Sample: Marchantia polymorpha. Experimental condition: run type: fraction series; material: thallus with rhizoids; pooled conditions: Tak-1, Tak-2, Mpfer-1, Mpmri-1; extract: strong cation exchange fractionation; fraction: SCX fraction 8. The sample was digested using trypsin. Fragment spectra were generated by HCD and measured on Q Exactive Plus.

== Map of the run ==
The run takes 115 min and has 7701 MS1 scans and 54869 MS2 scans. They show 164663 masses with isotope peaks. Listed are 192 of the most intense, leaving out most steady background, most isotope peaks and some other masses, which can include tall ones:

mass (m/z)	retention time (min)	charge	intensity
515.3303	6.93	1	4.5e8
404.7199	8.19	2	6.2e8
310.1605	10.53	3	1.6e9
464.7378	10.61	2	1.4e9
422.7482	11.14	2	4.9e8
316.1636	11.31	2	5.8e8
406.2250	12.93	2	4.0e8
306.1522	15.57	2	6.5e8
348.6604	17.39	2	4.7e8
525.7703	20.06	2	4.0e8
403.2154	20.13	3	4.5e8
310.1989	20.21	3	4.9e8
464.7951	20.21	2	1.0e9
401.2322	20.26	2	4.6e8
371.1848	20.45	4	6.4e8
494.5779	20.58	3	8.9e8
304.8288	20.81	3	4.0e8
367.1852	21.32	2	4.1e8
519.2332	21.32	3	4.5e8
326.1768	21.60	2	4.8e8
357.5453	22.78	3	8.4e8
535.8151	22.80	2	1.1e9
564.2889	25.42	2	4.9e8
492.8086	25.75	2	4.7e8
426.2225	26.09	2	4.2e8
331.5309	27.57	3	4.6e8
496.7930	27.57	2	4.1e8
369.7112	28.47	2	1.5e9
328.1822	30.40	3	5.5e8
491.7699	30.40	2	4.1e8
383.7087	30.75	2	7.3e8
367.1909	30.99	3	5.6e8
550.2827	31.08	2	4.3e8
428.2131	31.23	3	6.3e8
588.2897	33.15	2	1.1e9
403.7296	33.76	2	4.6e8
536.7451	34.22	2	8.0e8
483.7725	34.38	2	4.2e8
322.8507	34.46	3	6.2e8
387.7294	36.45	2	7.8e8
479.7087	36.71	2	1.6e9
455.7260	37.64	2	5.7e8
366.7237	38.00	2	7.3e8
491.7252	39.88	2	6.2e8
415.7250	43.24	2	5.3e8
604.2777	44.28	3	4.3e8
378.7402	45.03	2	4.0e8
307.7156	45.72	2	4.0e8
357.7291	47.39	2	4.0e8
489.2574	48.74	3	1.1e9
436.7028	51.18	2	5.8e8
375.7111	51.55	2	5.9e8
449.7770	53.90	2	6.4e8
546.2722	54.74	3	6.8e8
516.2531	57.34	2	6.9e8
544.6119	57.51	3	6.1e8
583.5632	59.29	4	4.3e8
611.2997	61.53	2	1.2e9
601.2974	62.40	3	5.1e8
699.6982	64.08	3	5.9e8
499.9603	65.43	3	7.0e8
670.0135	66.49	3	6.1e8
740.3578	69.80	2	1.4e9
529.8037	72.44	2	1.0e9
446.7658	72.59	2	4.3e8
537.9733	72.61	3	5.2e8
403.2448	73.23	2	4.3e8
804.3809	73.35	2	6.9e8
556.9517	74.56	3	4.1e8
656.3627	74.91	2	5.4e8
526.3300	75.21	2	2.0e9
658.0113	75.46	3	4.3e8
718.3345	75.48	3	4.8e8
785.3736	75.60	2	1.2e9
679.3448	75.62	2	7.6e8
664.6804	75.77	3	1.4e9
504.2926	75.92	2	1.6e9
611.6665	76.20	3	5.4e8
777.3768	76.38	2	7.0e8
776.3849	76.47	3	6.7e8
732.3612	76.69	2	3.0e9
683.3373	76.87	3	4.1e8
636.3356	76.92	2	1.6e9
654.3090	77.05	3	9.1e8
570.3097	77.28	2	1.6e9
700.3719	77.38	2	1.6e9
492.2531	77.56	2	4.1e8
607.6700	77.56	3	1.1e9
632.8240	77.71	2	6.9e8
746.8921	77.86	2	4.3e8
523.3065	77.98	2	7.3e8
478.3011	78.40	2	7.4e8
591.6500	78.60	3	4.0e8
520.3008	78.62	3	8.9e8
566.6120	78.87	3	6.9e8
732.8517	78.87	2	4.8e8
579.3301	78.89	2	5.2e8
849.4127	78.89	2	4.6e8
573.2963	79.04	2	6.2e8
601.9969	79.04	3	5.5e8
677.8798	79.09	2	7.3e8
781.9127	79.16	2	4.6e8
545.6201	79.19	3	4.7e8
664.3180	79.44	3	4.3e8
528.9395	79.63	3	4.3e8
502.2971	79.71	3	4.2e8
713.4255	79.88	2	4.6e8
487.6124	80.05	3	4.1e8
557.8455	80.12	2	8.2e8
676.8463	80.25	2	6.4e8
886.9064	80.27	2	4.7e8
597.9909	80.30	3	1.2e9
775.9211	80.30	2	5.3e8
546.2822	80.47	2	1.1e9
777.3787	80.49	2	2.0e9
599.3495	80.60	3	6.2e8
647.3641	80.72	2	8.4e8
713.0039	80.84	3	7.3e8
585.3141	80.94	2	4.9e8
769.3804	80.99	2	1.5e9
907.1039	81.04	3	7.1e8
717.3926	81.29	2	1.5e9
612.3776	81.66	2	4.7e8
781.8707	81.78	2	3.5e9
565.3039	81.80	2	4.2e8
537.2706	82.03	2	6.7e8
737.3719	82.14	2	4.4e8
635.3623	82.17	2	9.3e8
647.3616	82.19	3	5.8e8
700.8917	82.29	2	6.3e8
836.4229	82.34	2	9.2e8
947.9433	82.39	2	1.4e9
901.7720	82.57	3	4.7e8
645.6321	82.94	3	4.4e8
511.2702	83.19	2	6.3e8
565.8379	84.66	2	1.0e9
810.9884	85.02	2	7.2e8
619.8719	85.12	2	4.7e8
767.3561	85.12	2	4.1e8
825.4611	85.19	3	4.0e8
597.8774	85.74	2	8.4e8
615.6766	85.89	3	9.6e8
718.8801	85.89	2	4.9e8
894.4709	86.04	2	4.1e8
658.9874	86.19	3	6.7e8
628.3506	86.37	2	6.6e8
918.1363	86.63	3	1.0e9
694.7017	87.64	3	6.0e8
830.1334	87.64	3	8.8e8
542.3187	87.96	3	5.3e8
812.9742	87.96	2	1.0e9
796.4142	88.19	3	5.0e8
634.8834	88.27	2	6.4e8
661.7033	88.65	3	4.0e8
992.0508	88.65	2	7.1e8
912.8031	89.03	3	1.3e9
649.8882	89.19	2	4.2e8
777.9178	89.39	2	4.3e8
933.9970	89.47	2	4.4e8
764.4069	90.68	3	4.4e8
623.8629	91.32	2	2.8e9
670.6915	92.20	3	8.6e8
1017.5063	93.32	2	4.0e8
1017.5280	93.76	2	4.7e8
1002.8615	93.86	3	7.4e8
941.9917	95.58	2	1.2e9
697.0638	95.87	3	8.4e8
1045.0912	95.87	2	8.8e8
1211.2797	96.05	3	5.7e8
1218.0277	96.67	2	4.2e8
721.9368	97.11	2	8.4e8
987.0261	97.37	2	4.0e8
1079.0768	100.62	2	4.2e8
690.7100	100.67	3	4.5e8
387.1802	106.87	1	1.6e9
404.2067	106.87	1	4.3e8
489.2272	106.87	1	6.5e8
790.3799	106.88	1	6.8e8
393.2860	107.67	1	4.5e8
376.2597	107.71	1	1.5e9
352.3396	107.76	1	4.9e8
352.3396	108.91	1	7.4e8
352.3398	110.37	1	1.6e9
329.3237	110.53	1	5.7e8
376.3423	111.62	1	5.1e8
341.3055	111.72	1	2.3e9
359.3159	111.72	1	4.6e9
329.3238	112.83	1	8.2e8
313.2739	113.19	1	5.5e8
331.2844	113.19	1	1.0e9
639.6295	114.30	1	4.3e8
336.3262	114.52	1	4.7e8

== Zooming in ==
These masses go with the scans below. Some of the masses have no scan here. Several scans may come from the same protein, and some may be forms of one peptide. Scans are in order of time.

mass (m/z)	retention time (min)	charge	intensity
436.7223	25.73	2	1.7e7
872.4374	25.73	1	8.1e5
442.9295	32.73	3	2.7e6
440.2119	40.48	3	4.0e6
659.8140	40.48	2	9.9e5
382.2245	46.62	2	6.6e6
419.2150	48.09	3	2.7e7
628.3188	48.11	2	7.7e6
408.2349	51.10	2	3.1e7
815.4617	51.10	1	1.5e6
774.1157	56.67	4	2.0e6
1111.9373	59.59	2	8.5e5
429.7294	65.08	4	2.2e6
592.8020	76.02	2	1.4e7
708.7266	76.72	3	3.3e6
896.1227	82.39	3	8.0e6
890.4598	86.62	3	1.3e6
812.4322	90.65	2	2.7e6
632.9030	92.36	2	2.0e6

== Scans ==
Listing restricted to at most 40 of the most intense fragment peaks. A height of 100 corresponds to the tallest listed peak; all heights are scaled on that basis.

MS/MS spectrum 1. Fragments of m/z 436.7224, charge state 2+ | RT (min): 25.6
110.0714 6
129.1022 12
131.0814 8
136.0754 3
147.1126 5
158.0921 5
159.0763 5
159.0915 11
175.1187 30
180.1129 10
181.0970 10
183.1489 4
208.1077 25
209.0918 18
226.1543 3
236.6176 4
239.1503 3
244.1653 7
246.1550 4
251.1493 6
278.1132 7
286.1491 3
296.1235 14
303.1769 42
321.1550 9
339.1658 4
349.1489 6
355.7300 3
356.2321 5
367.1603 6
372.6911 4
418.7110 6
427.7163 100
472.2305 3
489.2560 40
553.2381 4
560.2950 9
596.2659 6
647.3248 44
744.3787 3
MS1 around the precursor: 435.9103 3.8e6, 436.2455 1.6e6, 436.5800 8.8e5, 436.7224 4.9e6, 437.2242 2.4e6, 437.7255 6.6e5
Fragment matches: {"y1": 175.1187, "y2": 246.1550, "y3": 303.1769, "y4": 489.2560, "y5": 560.2950, "y6": 647.3248, "y7": 744.3787, "y7^2": 372.6911, "y1-NH3": 158.0921, "y3-NH3": 286.1491, "y4-NH3": 472.2305, "y4-NH3^2": 236.6176, "b2-H2O": 208.1077, "b2-NH3": 209.0918, "b3-NH3": 296.1235, "b4-NH3": 367.1603, "b5-NH3": 553.2381, "prec-H2O^2": 427.7163, "int SA-CO": 131.0814, "int SA": 159.0763, "imm(W)": 159.0915}
Match: QPSAWGAR (secure)
From: RNA helicase (MARPO_0015s0089, A0A2R6XGR8)

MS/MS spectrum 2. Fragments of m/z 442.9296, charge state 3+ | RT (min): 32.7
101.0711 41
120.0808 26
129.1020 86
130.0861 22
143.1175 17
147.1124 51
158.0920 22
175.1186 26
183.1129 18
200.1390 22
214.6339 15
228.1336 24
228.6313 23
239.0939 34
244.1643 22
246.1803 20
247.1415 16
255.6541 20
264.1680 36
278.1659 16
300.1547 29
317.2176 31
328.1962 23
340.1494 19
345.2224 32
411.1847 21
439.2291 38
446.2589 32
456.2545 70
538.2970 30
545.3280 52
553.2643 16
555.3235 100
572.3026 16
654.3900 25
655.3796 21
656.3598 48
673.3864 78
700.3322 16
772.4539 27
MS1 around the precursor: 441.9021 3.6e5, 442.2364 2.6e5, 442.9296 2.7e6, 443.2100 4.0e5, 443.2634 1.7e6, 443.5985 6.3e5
Fragment matches: {"y1": 147.1124, "y2": 246.1803, "y3": 317.2176, "y4": 446.2589, "y5": 545.3280, "y6": 673.3864, "y7": 772.4539, "b2": 200.1390, "b3": 328.1962, "b4": 456.2545, "b4^2": 228.6313, "b5": 555.3235, "b5^2": 278.1659, "b6": 654.3900, "y1-H2O": 129.1020, "y1-NH3": 130.0861, "y6-H2O": 655.3796, "y6-NH3": 656.3598, "b2-NH3": 183.1129, "b4-NH3": 439.2291, "b5-NH3": 538.2970, "int QV": 228.1336, "int VEA": 300.1547, "imm(Q)": 101.0711}
Match: KAQQVVQVEAVK (secure)
From: Nucleoid-associated protein (AXG93_2752s1560, A0A176VUT9)

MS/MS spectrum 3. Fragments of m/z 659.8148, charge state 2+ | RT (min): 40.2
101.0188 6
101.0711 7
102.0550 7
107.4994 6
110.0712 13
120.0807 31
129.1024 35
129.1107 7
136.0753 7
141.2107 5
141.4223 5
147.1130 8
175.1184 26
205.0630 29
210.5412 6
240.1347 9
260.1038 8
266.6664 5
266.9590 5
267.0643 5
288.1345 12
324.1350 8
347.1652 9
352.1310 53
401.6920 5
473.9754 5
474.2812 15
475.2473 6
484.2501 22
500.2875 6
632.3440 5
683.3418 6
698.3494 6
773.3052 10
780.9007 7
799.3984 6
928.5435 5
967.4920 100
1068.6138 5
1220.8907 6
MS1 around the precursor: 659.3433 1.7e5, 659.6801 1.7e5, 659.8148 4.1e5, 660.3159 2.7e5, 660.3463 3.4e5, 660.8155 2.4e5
Fragment matches: {"y1": 175.1184, "y3": 347.1652, "y6": 698.3494, "y7": 799.3984, "y9": 967.4920, "y9^2": 484.2501, "b2": 205.0630, "b3": 352.1310, "y9-H2O^2": 475.2473, "b3-CH4SO": 288.1345, "a3": 324.1350, "imm(H)": 110.0712, "imm(F)": 120.0807}
Match: M(ox)GFPATTIHGDR (secure)
From: RNA helicase (MARPO_0015s0089, A0A2R6XGR8)

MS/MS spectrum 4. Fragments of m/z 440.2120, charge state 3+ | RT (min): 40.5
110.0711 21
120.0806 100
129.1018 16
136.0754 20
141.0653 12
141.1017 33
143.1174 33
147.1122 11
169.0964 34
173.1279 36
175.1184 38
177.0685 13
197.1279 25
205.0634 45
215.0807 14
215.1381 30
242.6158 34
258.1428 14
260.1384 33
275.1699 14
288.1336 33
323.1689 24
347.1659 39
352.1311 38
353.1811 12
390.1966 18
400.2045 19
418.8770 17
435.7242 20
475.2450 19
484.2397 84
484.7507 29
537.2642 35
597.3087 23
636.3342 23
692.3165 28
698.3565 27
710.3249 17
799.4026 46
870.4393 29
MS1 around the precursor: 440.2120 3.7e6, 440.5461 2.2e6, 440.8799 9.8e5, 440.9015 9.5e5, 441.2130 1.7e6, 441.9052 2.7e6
The same neutral mass as scan 3, in a different charge state and at about the same time. Recurring here: that scan's b2, b3, y1, y3, y6 and y7.
Fragment matches: {"y1": 175.1184, "y3": 347.1659, "y4^2": 242.6158, "y5": 597.3087, "y6": 698.3565, "y7": 799.4026, "y7^2": 400.2045, "y8": 870.4393, "y8^2": 435.7242, "y9^3": 323.1689, "b2": 205.0634, "b3": 352.1311, "y9-H2O^2": 475.2450, "b2-CH4SO": 141.0653, "b3-CH4SO": 288.1336, "a2": 177.0685, "prec-CH4SO^3": 418.8770, "int PA-CO": 141.1017, "int PA": 169.0964, "int TI-H2O": 197.1279, "int TI": 215.1381, "imm(H)": 110.0711, "imm(F)": 120.0806}
Match: M(ox)GFPATTIHGDR (secure)
From: RNA helicase (MARPO_0015s0089, A0A2R6XGR8)

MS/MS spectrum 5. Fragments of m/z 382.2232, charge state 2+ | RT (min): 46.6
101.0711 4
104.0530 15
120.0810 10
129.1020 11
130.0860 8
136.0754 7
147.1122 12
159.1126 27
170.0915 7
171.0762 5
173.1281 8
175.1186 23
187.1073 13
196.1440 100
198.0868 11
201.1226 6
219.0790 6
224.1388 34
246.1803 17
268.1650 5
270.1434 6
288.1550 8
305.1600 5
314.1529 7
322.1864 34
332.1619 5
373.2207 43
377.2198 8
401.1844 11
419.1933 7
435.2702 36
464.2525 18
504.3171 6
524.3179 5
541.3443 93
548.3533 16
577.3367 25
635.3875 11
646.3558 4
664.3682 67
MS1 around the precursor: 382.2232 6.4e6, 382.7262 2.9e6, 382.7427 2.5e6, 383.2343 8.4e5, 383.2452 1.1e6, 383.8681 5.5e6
Fragment matches: {"y1": 147.1122, "y2": 246.1803, "y3": 377.2198, "y4": 464.2525, "y5": 577.3367, "y6": 664.3682, "b2": 187.1073, "y1-H2O": 129.1020, "y1-NH3": 130.0860, "y6-H2O": 646.3558, "a2": 159.1126, "prec-H2O^2": 373.2207, "int SLS-H2O": 270.1434, "int SLS": 288.1550, "int LSM-H2O": 314.1529, "int LSM": 332.1619, "int SLSM": 419.1933, "imm(M)": 104.0530}
Match: VSLSMVK (secure)
From: RNA helicase (MARPO_0015s0089, A0A2R6XGR8)

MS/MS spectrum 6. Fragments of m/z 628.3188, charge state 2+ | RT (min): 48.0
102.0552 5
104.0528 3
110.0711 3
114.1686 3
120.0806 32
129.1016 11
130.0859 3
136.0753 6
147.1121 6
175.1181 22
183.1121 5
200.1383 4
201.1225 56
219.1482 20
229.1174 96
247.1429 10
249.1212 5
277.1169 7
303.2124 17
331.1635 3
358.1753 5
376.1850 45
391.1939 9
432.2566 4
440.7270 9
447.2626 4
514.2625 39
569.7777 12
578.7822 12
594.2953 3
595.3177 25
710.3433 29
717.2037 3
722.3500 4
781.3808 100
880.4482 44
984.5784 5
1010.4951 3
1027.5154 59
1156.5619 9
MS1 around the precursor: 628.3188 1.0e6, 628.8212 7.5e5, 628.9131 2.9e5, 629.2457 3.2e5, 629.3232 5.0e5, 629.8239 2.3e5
Fragment matches: {"y1": 175.1181, "y2": 303.2124, "y3": 432.2566, "y4": 595.3177, "y5": 710.3433, "y6": 781.3808, "y6^2": 391.1939, "y7": 880.4482, "y7^2": 440.7270, "y8": 1027.5154, "y8^2": 514.2625, "y9": 1156.5619, "y9^2": 578.7822, "b2": 229.1174, "b3": 376.1850, "y8-NH3": 1010.4951, "y9-H2O^2": 569.7777, "b3-H2O": 358.1753, "a2": 201.1225, "int FV-CO": 219.1482, "int FV": 247.1429, "int EF-CO": 249.1212, "int EF": 277.1169, "imm(E)": 102.0552, "imm(F)": 120.0806, "imm(Y)": 136.0753}
Match: VEFVADYEKR (secure)
From: RNA helicase (MARPO_0015s0089, A0A2R6XGR8)

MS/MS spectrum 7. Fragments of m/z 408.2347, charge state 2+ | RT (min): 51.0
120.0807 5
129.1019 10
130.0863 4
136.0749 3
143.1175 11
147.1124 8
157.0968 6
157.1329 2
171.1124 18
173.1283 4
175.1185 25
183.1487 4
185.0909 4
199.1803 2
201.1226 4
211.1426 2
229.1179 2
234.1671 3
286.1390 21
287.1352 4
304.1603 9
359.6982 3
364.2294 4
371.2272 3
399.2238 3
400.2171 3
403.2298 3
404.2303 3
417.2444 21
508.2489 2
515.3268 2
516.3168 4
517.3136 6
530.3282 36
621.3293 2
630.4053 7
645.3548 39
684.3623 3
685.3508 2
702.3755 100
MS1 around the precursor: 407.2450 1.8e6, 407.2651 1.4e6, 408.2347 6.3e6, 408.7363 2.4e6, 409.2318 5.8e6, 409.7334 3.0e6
Fragment matches: {"y1": 175.1185, "y2": 304.1603, "y3": 417.2444, "y4": 530.3282, "y5": 645.3548, "y6": 702.3755, "b2": 171.1124, "b3": 286.1390, "b4": 399.2238, "y2-NH3": 287.1352, "y3-NH3": 400.2171, "y6-H2O": 684.3623, "y6-NH3": 685.3508, "a2": 143.1175, "a4": 371.2272, "int DL-CO": 201.1226, "int DL": 229.1179}
Match: LGDLLER (secure)
From: RNA helicase (MARPO_0015s0089, A0A2R6XGR8)

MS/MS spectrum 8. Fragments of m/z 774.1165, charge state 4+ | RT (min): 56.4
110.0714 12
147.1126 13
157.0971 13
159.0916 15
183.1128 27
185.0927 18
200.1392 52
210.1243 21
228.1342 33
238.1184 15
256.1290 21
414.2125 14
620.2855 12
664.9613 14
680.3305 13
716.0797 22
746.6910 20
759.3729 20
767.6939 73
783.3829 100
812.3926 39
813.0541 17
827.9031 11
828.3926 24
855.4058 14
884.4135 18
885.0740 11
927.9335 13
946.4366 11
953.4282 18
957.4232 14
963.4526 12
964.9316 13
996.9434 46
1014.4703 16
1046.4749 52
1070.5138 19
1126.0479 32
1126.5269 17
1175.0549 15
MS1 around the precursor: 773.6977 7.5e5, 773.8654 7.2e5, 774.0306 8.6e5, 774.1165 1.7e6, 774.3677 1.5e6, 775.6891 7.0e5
Fragment matches: {"y16^2": 759.3729, "y17^2": 827.9031, "y19^2": 927.9335, "y20^2": 963.4526, "y21^3": 680.3305, "y23^2": 1126.0479, "y24^3": 783.3829, "y25^3": 812.3926, "y26^3": 855.4058, "y27^3": 884.4135, "y28^3": 946.4366, "b2": 185.0927, "b3": 256.1290, "b3-H2O": 238.1184, "a2": 157.0971, "a3": 228.1342, "imm(H)": 110.0714, "imm(W)": 159.0916}
Match: PSAWSESPPDLAAEHGSANNSAAGSATRPTR selected as M+1 (probable)
From: RNA helicase (MARPO_0015s0089, A0A2R6XGR8)

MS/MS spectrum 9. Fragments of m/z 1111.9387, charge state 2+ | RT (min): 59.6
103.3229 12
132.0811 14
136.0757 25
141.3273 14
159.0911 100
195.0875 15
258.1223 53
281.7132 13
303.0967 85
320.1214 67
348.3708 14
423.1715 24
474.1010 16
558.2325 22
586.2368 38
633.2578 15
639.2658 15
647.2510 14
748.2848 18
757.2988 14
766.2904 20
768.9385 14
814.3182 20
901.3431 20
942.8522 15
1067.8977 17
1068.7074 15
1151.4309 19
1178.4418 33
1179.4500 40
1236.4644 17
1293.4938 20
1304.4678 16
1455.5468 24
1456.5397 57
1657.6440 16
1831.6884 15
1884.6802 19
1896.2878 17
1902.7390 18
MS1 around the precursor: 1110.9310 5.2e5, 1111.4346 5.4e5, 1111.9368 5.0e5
Fragment matches: {"y2": 320.1214, "y8": 766.2904, "b2": 195.0875, "b6": 423.1715, "b7": 586.2368, "b10": 814.3182, "b11": 901.3431, "b14": 1178.4418, "b17": 1455.5468, "y8-H2O": 748.2848, "b23-NH3": 1884.6802, "b23-NH3^2": 942.8522, "int AW": 258.1223, "imm(Y)": 136.0757, "imm(W)": 159.0911, "b14 isotope": 1179.4500, "b17 isotope": 1456.5397}
Match: HGGGGGYGGNSGGYGGYGGSSSAWD selected as M+2 (probable)
From: RNA helicase (MARPO_0015s0089, A0A2R6XGR8)

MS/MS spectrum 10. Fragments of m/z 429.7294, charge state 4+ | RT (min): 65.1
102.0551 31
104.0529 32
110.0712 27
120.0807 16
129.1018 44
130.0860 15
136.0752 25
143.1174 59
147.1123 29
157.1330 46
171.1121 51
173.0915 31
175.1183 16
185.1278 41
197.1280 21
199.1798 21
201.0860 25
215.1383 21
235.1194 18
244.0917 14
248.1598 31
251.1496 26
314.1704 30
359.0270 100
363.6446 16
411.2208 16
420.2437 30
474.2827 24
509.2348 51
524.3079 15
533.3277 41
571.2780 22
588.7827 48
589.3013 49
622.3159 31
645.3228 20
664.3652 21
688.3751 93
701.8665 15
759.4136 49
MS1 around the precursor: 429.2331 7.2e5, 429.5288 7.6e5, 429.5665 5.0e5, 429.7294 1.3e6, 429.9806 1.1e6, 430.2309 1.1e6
Fragment matches: {"y1": 147.1123, "y2": 248.1598, "y5": 571.2780, "y10^2": 588.7827, "y11^2": 645.3228, "y12^2": 701.8665, "b2": 185.1278, "b3": 314.1704, "y1-H2O": 129.1018, "y1-NH3": 130.0860, "b11-NH3^2": 622.3159, "a2": 157.1330, "imm(E)": 102.0551, "imm(H)": 110.0712, "imm(Y)": 136.0752}
Match: LAELINEAYKDAHTK (secure)
From: Nucleoid-associated protein (AXG93_2752s1560, A0A176VUT9)
Probable co-eluting peptide: HLEEIMLSSVK, 3+, precursor 429.23. Ions: b2 251.1496, y4 420.2437, b4 509.2348, y5 533.3277, y6 664.3652

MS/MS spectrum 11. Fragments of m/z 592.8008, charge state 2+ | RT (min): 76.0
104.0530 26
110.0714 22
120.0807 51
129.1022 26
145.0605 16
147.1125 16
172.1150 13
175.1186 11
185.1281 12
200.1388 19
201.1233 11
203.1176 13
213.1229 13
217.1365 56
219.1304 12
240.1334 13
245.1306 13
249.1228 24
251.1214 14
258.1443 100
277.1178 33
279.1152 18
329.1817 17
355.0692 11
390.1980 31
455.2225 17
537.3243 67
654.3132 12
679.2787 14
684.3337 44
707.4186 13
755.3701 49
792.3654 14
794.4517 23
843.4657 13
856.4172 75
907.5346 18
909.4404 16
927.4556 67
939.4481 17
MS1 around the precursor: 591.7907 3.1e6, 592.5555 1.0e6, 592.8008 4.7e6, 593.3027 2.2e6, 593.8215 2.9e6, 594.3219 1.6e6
Fragment matches: {"y1": 147.1125, "y3": 390.1980, "y5": 684.3337, "y6": 755.3701, "y7": 856.4172, "y8": 927.4556, "b2": 145.0605, "b3": 258.1443, "b4": 329.1817, "b9": 909.4404, "y1-H2O": 129.1022, "y8-H2O^2": 455.2225, "b3-H2O": 240.1334, "int LA": 185.1281, "imm(F)": 120.0807}
Match: SGLATAFFNEK (secure)
From: RNA helicase (MARPO_0015s0089, A0A2R6XGR8)

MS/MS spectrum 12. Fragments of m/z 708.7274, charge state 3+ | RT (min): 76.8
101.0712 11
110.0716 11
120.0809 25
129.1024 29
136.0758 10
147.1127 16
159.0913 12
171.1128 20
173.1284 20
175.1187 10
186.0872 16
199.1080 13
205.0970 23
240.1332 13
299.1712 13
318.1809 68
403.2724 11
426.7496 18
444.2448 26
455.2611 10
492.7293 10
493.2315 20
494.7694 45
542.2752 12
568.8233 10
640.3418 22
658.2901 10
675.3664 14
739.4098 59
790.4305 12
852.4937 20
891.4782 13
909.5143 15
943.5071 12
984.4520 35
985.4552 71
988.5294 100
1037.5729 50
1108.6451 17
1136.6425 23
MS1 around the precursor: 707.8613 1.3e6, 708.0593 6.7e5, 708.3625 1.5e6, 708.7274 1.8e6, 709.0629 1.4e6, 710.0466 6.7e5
Fragment matches: {"y1": 147.1127, "y8": 790.4305, "y9": 891.4782, "y10": 988.5294, "y10^2": 494.7694, "b6": 640.3418, "b7": 739.4098, "b8": 852.4937, "b8^2": 426.7496, "b9": 909.5143, "b9^2": 455.2611, "b10": 1037.5729, "b11": 1136.6425, "b11^2": 568.8233, "y1-H2O": 129.1024, "a11": 1108.6451, "int LG": 171.1128, "int GQ": 186.0872, "int PT": 199.1080, "int LGQ": 299.1712, "imm(Q)": 101.0712}
Match: ARPTDVVLGQVPTTDGSALVK (probable)
From: Ribosomal RNA-processing protein 43 (Mp_5g15800, A0AAF6BIS4)

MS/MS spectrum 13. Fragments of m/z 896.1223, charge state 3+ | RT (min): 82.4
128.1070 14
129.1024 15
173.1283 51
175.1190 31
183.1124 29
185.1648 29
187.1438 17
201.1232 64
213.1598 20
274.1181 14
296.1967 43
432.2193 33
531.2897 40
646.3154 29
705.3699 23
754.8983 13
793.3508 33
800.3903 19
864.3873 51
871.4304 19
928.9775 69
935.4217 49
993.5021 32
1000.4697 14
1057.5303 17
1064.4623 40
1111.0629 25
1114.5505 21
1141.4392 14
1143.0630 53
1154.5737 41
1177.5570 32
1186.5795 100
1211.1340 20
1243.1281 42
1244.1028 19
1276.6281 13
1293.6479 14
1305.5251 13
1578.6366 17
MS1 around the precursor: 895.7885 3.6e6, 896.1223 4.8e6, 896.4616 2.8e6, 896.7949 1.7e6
Fragment matches: {"y1": 175.1190, "y4": 432.2193, "y5": 531.2897, "y6": 646.3154, "y7": 793.3508, "y8": 864.3873, "y9": 935.4217, "y10": 1064.4623, "y11": 1177.5570, "y12": 1276.6281, "y17^2": 928.9775, "y18^2": 993.5021, "y19^2": 1057.5303, "y20^2": 1114.5505, "y21^2": 1143.0630, "y22^2": 1186.5795, "y23^2": 1243.1281, "y24^2": 1293.6479, "b2": 201.1232, "b13^2": 705.3699, "b14^2": 754.8983, "y8-CH4SO": 800.3903, "y9-CH4SO": 871.4304, "y10-CH4SO": 1000.4697, "y21-CH4SO^2": 1111.0629, "y22-CH4SO^2": 1154.5737, "b2-H2O": 183.1124, "b3-H2O": 296.1967, "a2": 173.1283, "int VL-CO": 185.1648, "int VL": 213.1598}
Match: VTLSGNQEPVRVEVLEAAM(ox)DVGAER selected as M+1 (secure)
From: Nucleoid-associated protein (AXG93_2752s1560, A0A176VUT9)

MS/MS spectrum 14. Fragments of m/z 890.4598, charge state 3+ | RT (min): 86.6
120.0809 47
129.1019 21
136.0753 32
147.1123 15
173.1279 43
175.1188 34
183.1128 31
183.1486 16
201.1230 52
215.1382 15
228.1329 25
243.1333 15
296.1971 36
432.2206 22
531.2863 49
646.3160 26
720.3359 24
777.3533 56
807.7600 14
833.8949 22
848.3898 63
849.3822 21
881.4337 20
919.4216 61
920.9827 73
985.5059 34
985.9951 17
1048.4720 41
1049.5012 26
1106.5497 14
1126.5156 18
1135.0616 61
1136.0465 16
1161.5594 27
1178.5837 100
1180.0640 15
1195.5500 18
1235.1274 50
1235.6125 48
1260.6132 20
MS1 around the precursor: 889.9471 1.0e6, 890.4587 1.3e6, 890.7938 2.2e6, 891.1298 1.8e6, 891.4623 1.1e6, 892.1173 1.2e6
Fragment matches: {"y1": 175.1188, "y4": 432.2206, "y5": 531.2863, "y6": 646.3160, "y7": 777.3533, "y8": 848.3898, "y9": 919.4216, "y10": 1048.4720, "y11": 1161.5594, "y12": 1260.6132, "y17^2": 920.9827, "y18^2": 985.5059, "y20^2": 1106.5497, "y21^2": 1135.0616, "y22^2": 1178.5837, "y23^2": 1235.1274, "b2": 201.1230, "b2-H2O": 183.1128, "b3-H2O": 296.1971, "a2": 173.1279, "int TL": 215.1382, "int VGA": 228.1329, "int LE": 243.1333}
Match: VTLSGNQEPVRVEVLEAAMDVGAER (secure)
From: Nucleoid-associated protein (AXG93_2752s1560, A0A176VUT9)

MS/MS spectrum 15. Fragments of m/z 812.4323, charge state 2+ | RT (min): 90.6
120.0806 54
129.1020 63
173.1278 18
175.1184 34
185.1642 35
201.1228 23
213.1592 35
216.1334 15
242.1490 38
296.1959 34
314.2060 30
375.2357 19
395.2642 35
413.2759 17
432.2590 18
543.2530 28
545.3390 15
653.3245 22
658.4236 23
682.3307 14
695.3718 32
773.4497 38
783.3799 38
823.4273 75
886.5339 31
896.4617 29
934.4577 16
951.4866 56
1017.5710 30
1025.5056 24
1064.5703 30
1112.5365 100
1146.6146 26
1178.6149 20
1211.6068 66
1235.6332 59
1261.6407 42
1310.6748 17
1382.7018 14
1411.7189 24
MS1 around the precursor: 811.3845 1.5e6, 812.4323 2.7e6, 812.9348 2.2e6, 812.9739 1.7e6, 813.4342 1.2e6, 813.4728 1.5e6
Fragment matches: {"y1": 175.1184, "y3": 375.2357, "y5": 653.3245, "y7": 823.4273, "y8": 951.4866, "y9": 1064.5703, "y10": 1178.6149, "y11": 1235.6332, "y12": 1382.7018, "b3": 242.1490, "y8-NH3": 934.4577, "b6-NH3": 543.2530, "imm(F)": 120.0806}
Match: AGLFGNLQGLYDTVR (secure)
From: Nucleoid-associated protein (AXG93_2752s1560, A0A176VUT9)

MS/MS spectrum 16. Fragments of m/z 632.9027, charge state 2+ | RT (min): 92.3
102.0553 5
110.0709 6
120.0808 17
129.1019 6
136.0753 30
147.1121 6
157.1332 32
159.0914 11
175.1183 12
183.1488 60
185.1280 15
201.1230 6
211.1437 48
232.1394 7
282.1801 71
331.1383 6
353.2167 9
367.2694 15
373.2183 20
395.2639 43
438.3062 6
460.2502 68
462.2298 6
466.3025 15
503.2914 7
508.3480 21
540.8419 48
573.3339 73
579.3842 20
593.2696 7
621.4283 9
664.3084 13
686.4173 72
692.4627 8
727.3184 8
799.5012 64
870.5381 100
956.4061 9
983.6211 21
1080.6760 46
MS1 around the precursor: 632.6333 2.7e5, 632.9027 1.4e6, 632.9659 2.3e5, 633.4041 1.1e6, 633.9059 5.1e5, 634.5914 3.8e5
Fragment matches: {"y1": 175.1183, "y3": 373.2183, "y4": 460.2502, "y5": 573.3339, "y6": 686.4173, "y7": 799.5012, "y8": 870.5381, "y9": 983.6211, "y10": 1080.6760, "y10^2": 540.8419, "b2": 185.1280, "b3": 282.1801, "b4": 395.2639, "b5": 466.3025, "b6": 579.3842, "b7": 692.4627, "a2": 157.1332, "a4": 367.2694, "a5": 438.3062, "int LP-CO": 183.1488, "int LS": 201.1230, "int LP": 211.1437, "int PLALI": 508.3480, "int PLALIL": 621.4283}
Match: ALPLALILSPTR (secure)
From: RNA helicase (MARPO_0015s0089, A0A2R6XGR8)
Probable co-eluting peptide: SPGEDIQLVYEAMTEGR, 3+, precursor 632.30. Ions: y2 232.1394, y4 462.2298, y5 593.2696, y6 664.3084, b7 727.3184, y8 956.4061

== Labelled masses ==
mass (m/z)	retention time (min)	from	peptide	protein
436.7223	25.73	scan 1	QPSAWGAR	RNA helicase (A0A2R6XGR8)
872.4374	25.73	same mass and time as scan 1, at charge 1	QPSAWGAR	RNA helicase (A0A2R6XGR8)
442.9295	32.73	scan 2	KAQQVVQVEAVK	Nucleoid-associated protein (A0A176VUT9)
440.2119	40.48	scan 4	M(ox)GFPATTIHGDR	RNA helicase (A0A2R6XGR8)
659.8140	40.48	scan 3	M(ox)GFPATTIHGDR	RNA helicase (A0A2R6XGR8)
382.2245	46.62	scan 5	VSLSMVK	RNA helicase (A0A2R6XGR8)
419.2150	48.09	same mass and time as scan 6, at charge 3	VEFVADYEKR	RNA helicase (A0A2R6XGR8)
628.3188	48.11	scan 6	VEFVADYEKR	RNA helicase (A0A2R6XGR8)
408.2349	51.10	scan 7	LGDLLER	RNA helicase (A0A2R6XGR8)
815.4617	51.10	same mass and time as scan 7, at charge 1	LGDLLER	RNA helicase (A0A2R6XGR8)
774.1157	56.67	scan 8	PSAWSESPPDLAAEHGSANNSAAGSATRPTR selected as M+1	RNA helicase (A0A2R6XGR8)
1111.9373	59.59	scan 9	HGGGGGYGGNSGGYGGYGGSSSAWD selected as M+2	RNA helicase (A0A2R6XGR8)
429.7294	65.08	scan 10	LAELINEAYKDAHTK	Nucleoid-associated protein (A0A176VUT9)
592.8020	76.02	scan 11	SGLATAFFNEK	RNA helicase (A0A2R6XGR8)
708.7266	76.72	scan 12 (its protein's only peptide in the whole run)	ARPTDVVLGQVPTTDGSALVK	Ribosomal RNA-processing protein 43 (A0AAF6BIS4) (rests on one peptide)
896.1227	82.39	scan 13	VTLSGNQEPVRVEVLEAAM(ox)DVGAER selected as M+1	Nucleoid-associated protein (A0A176VUT9)
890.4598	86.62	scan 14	VTLSGNQEPVRVEVLEAAMDVGAER	Nucleoid-associated protein (A0A176VUT9)
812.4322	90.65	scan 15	AGLFGNLQGLYDTVR	Nucleoid-associated protein (A0A176VUT9)
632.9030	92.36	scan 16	ALPLALILSPTR	RNA helicase (A0A2R6XGR8)

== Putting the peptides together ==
- Scans 1, 3, 4, 5, 6, 7, 8, 9, 11 and 16: 9 peptides of RNA helicase (MARPO_0015s0089, A0A2R6XGR8). These scans cover residues 2-32, 84-91, 277-288, 339-345, 348-354, 431-440, 482-493, 556-566 and 635-659 of its 659 residues.
- Scans 2, 10, 13, 14 and 15: 4 peptides of Nucleoid-associated protein (AXG93_2752s1560, A0A176VUT9). These scans cover residues 166-192 and 213-252 of its 282 residues.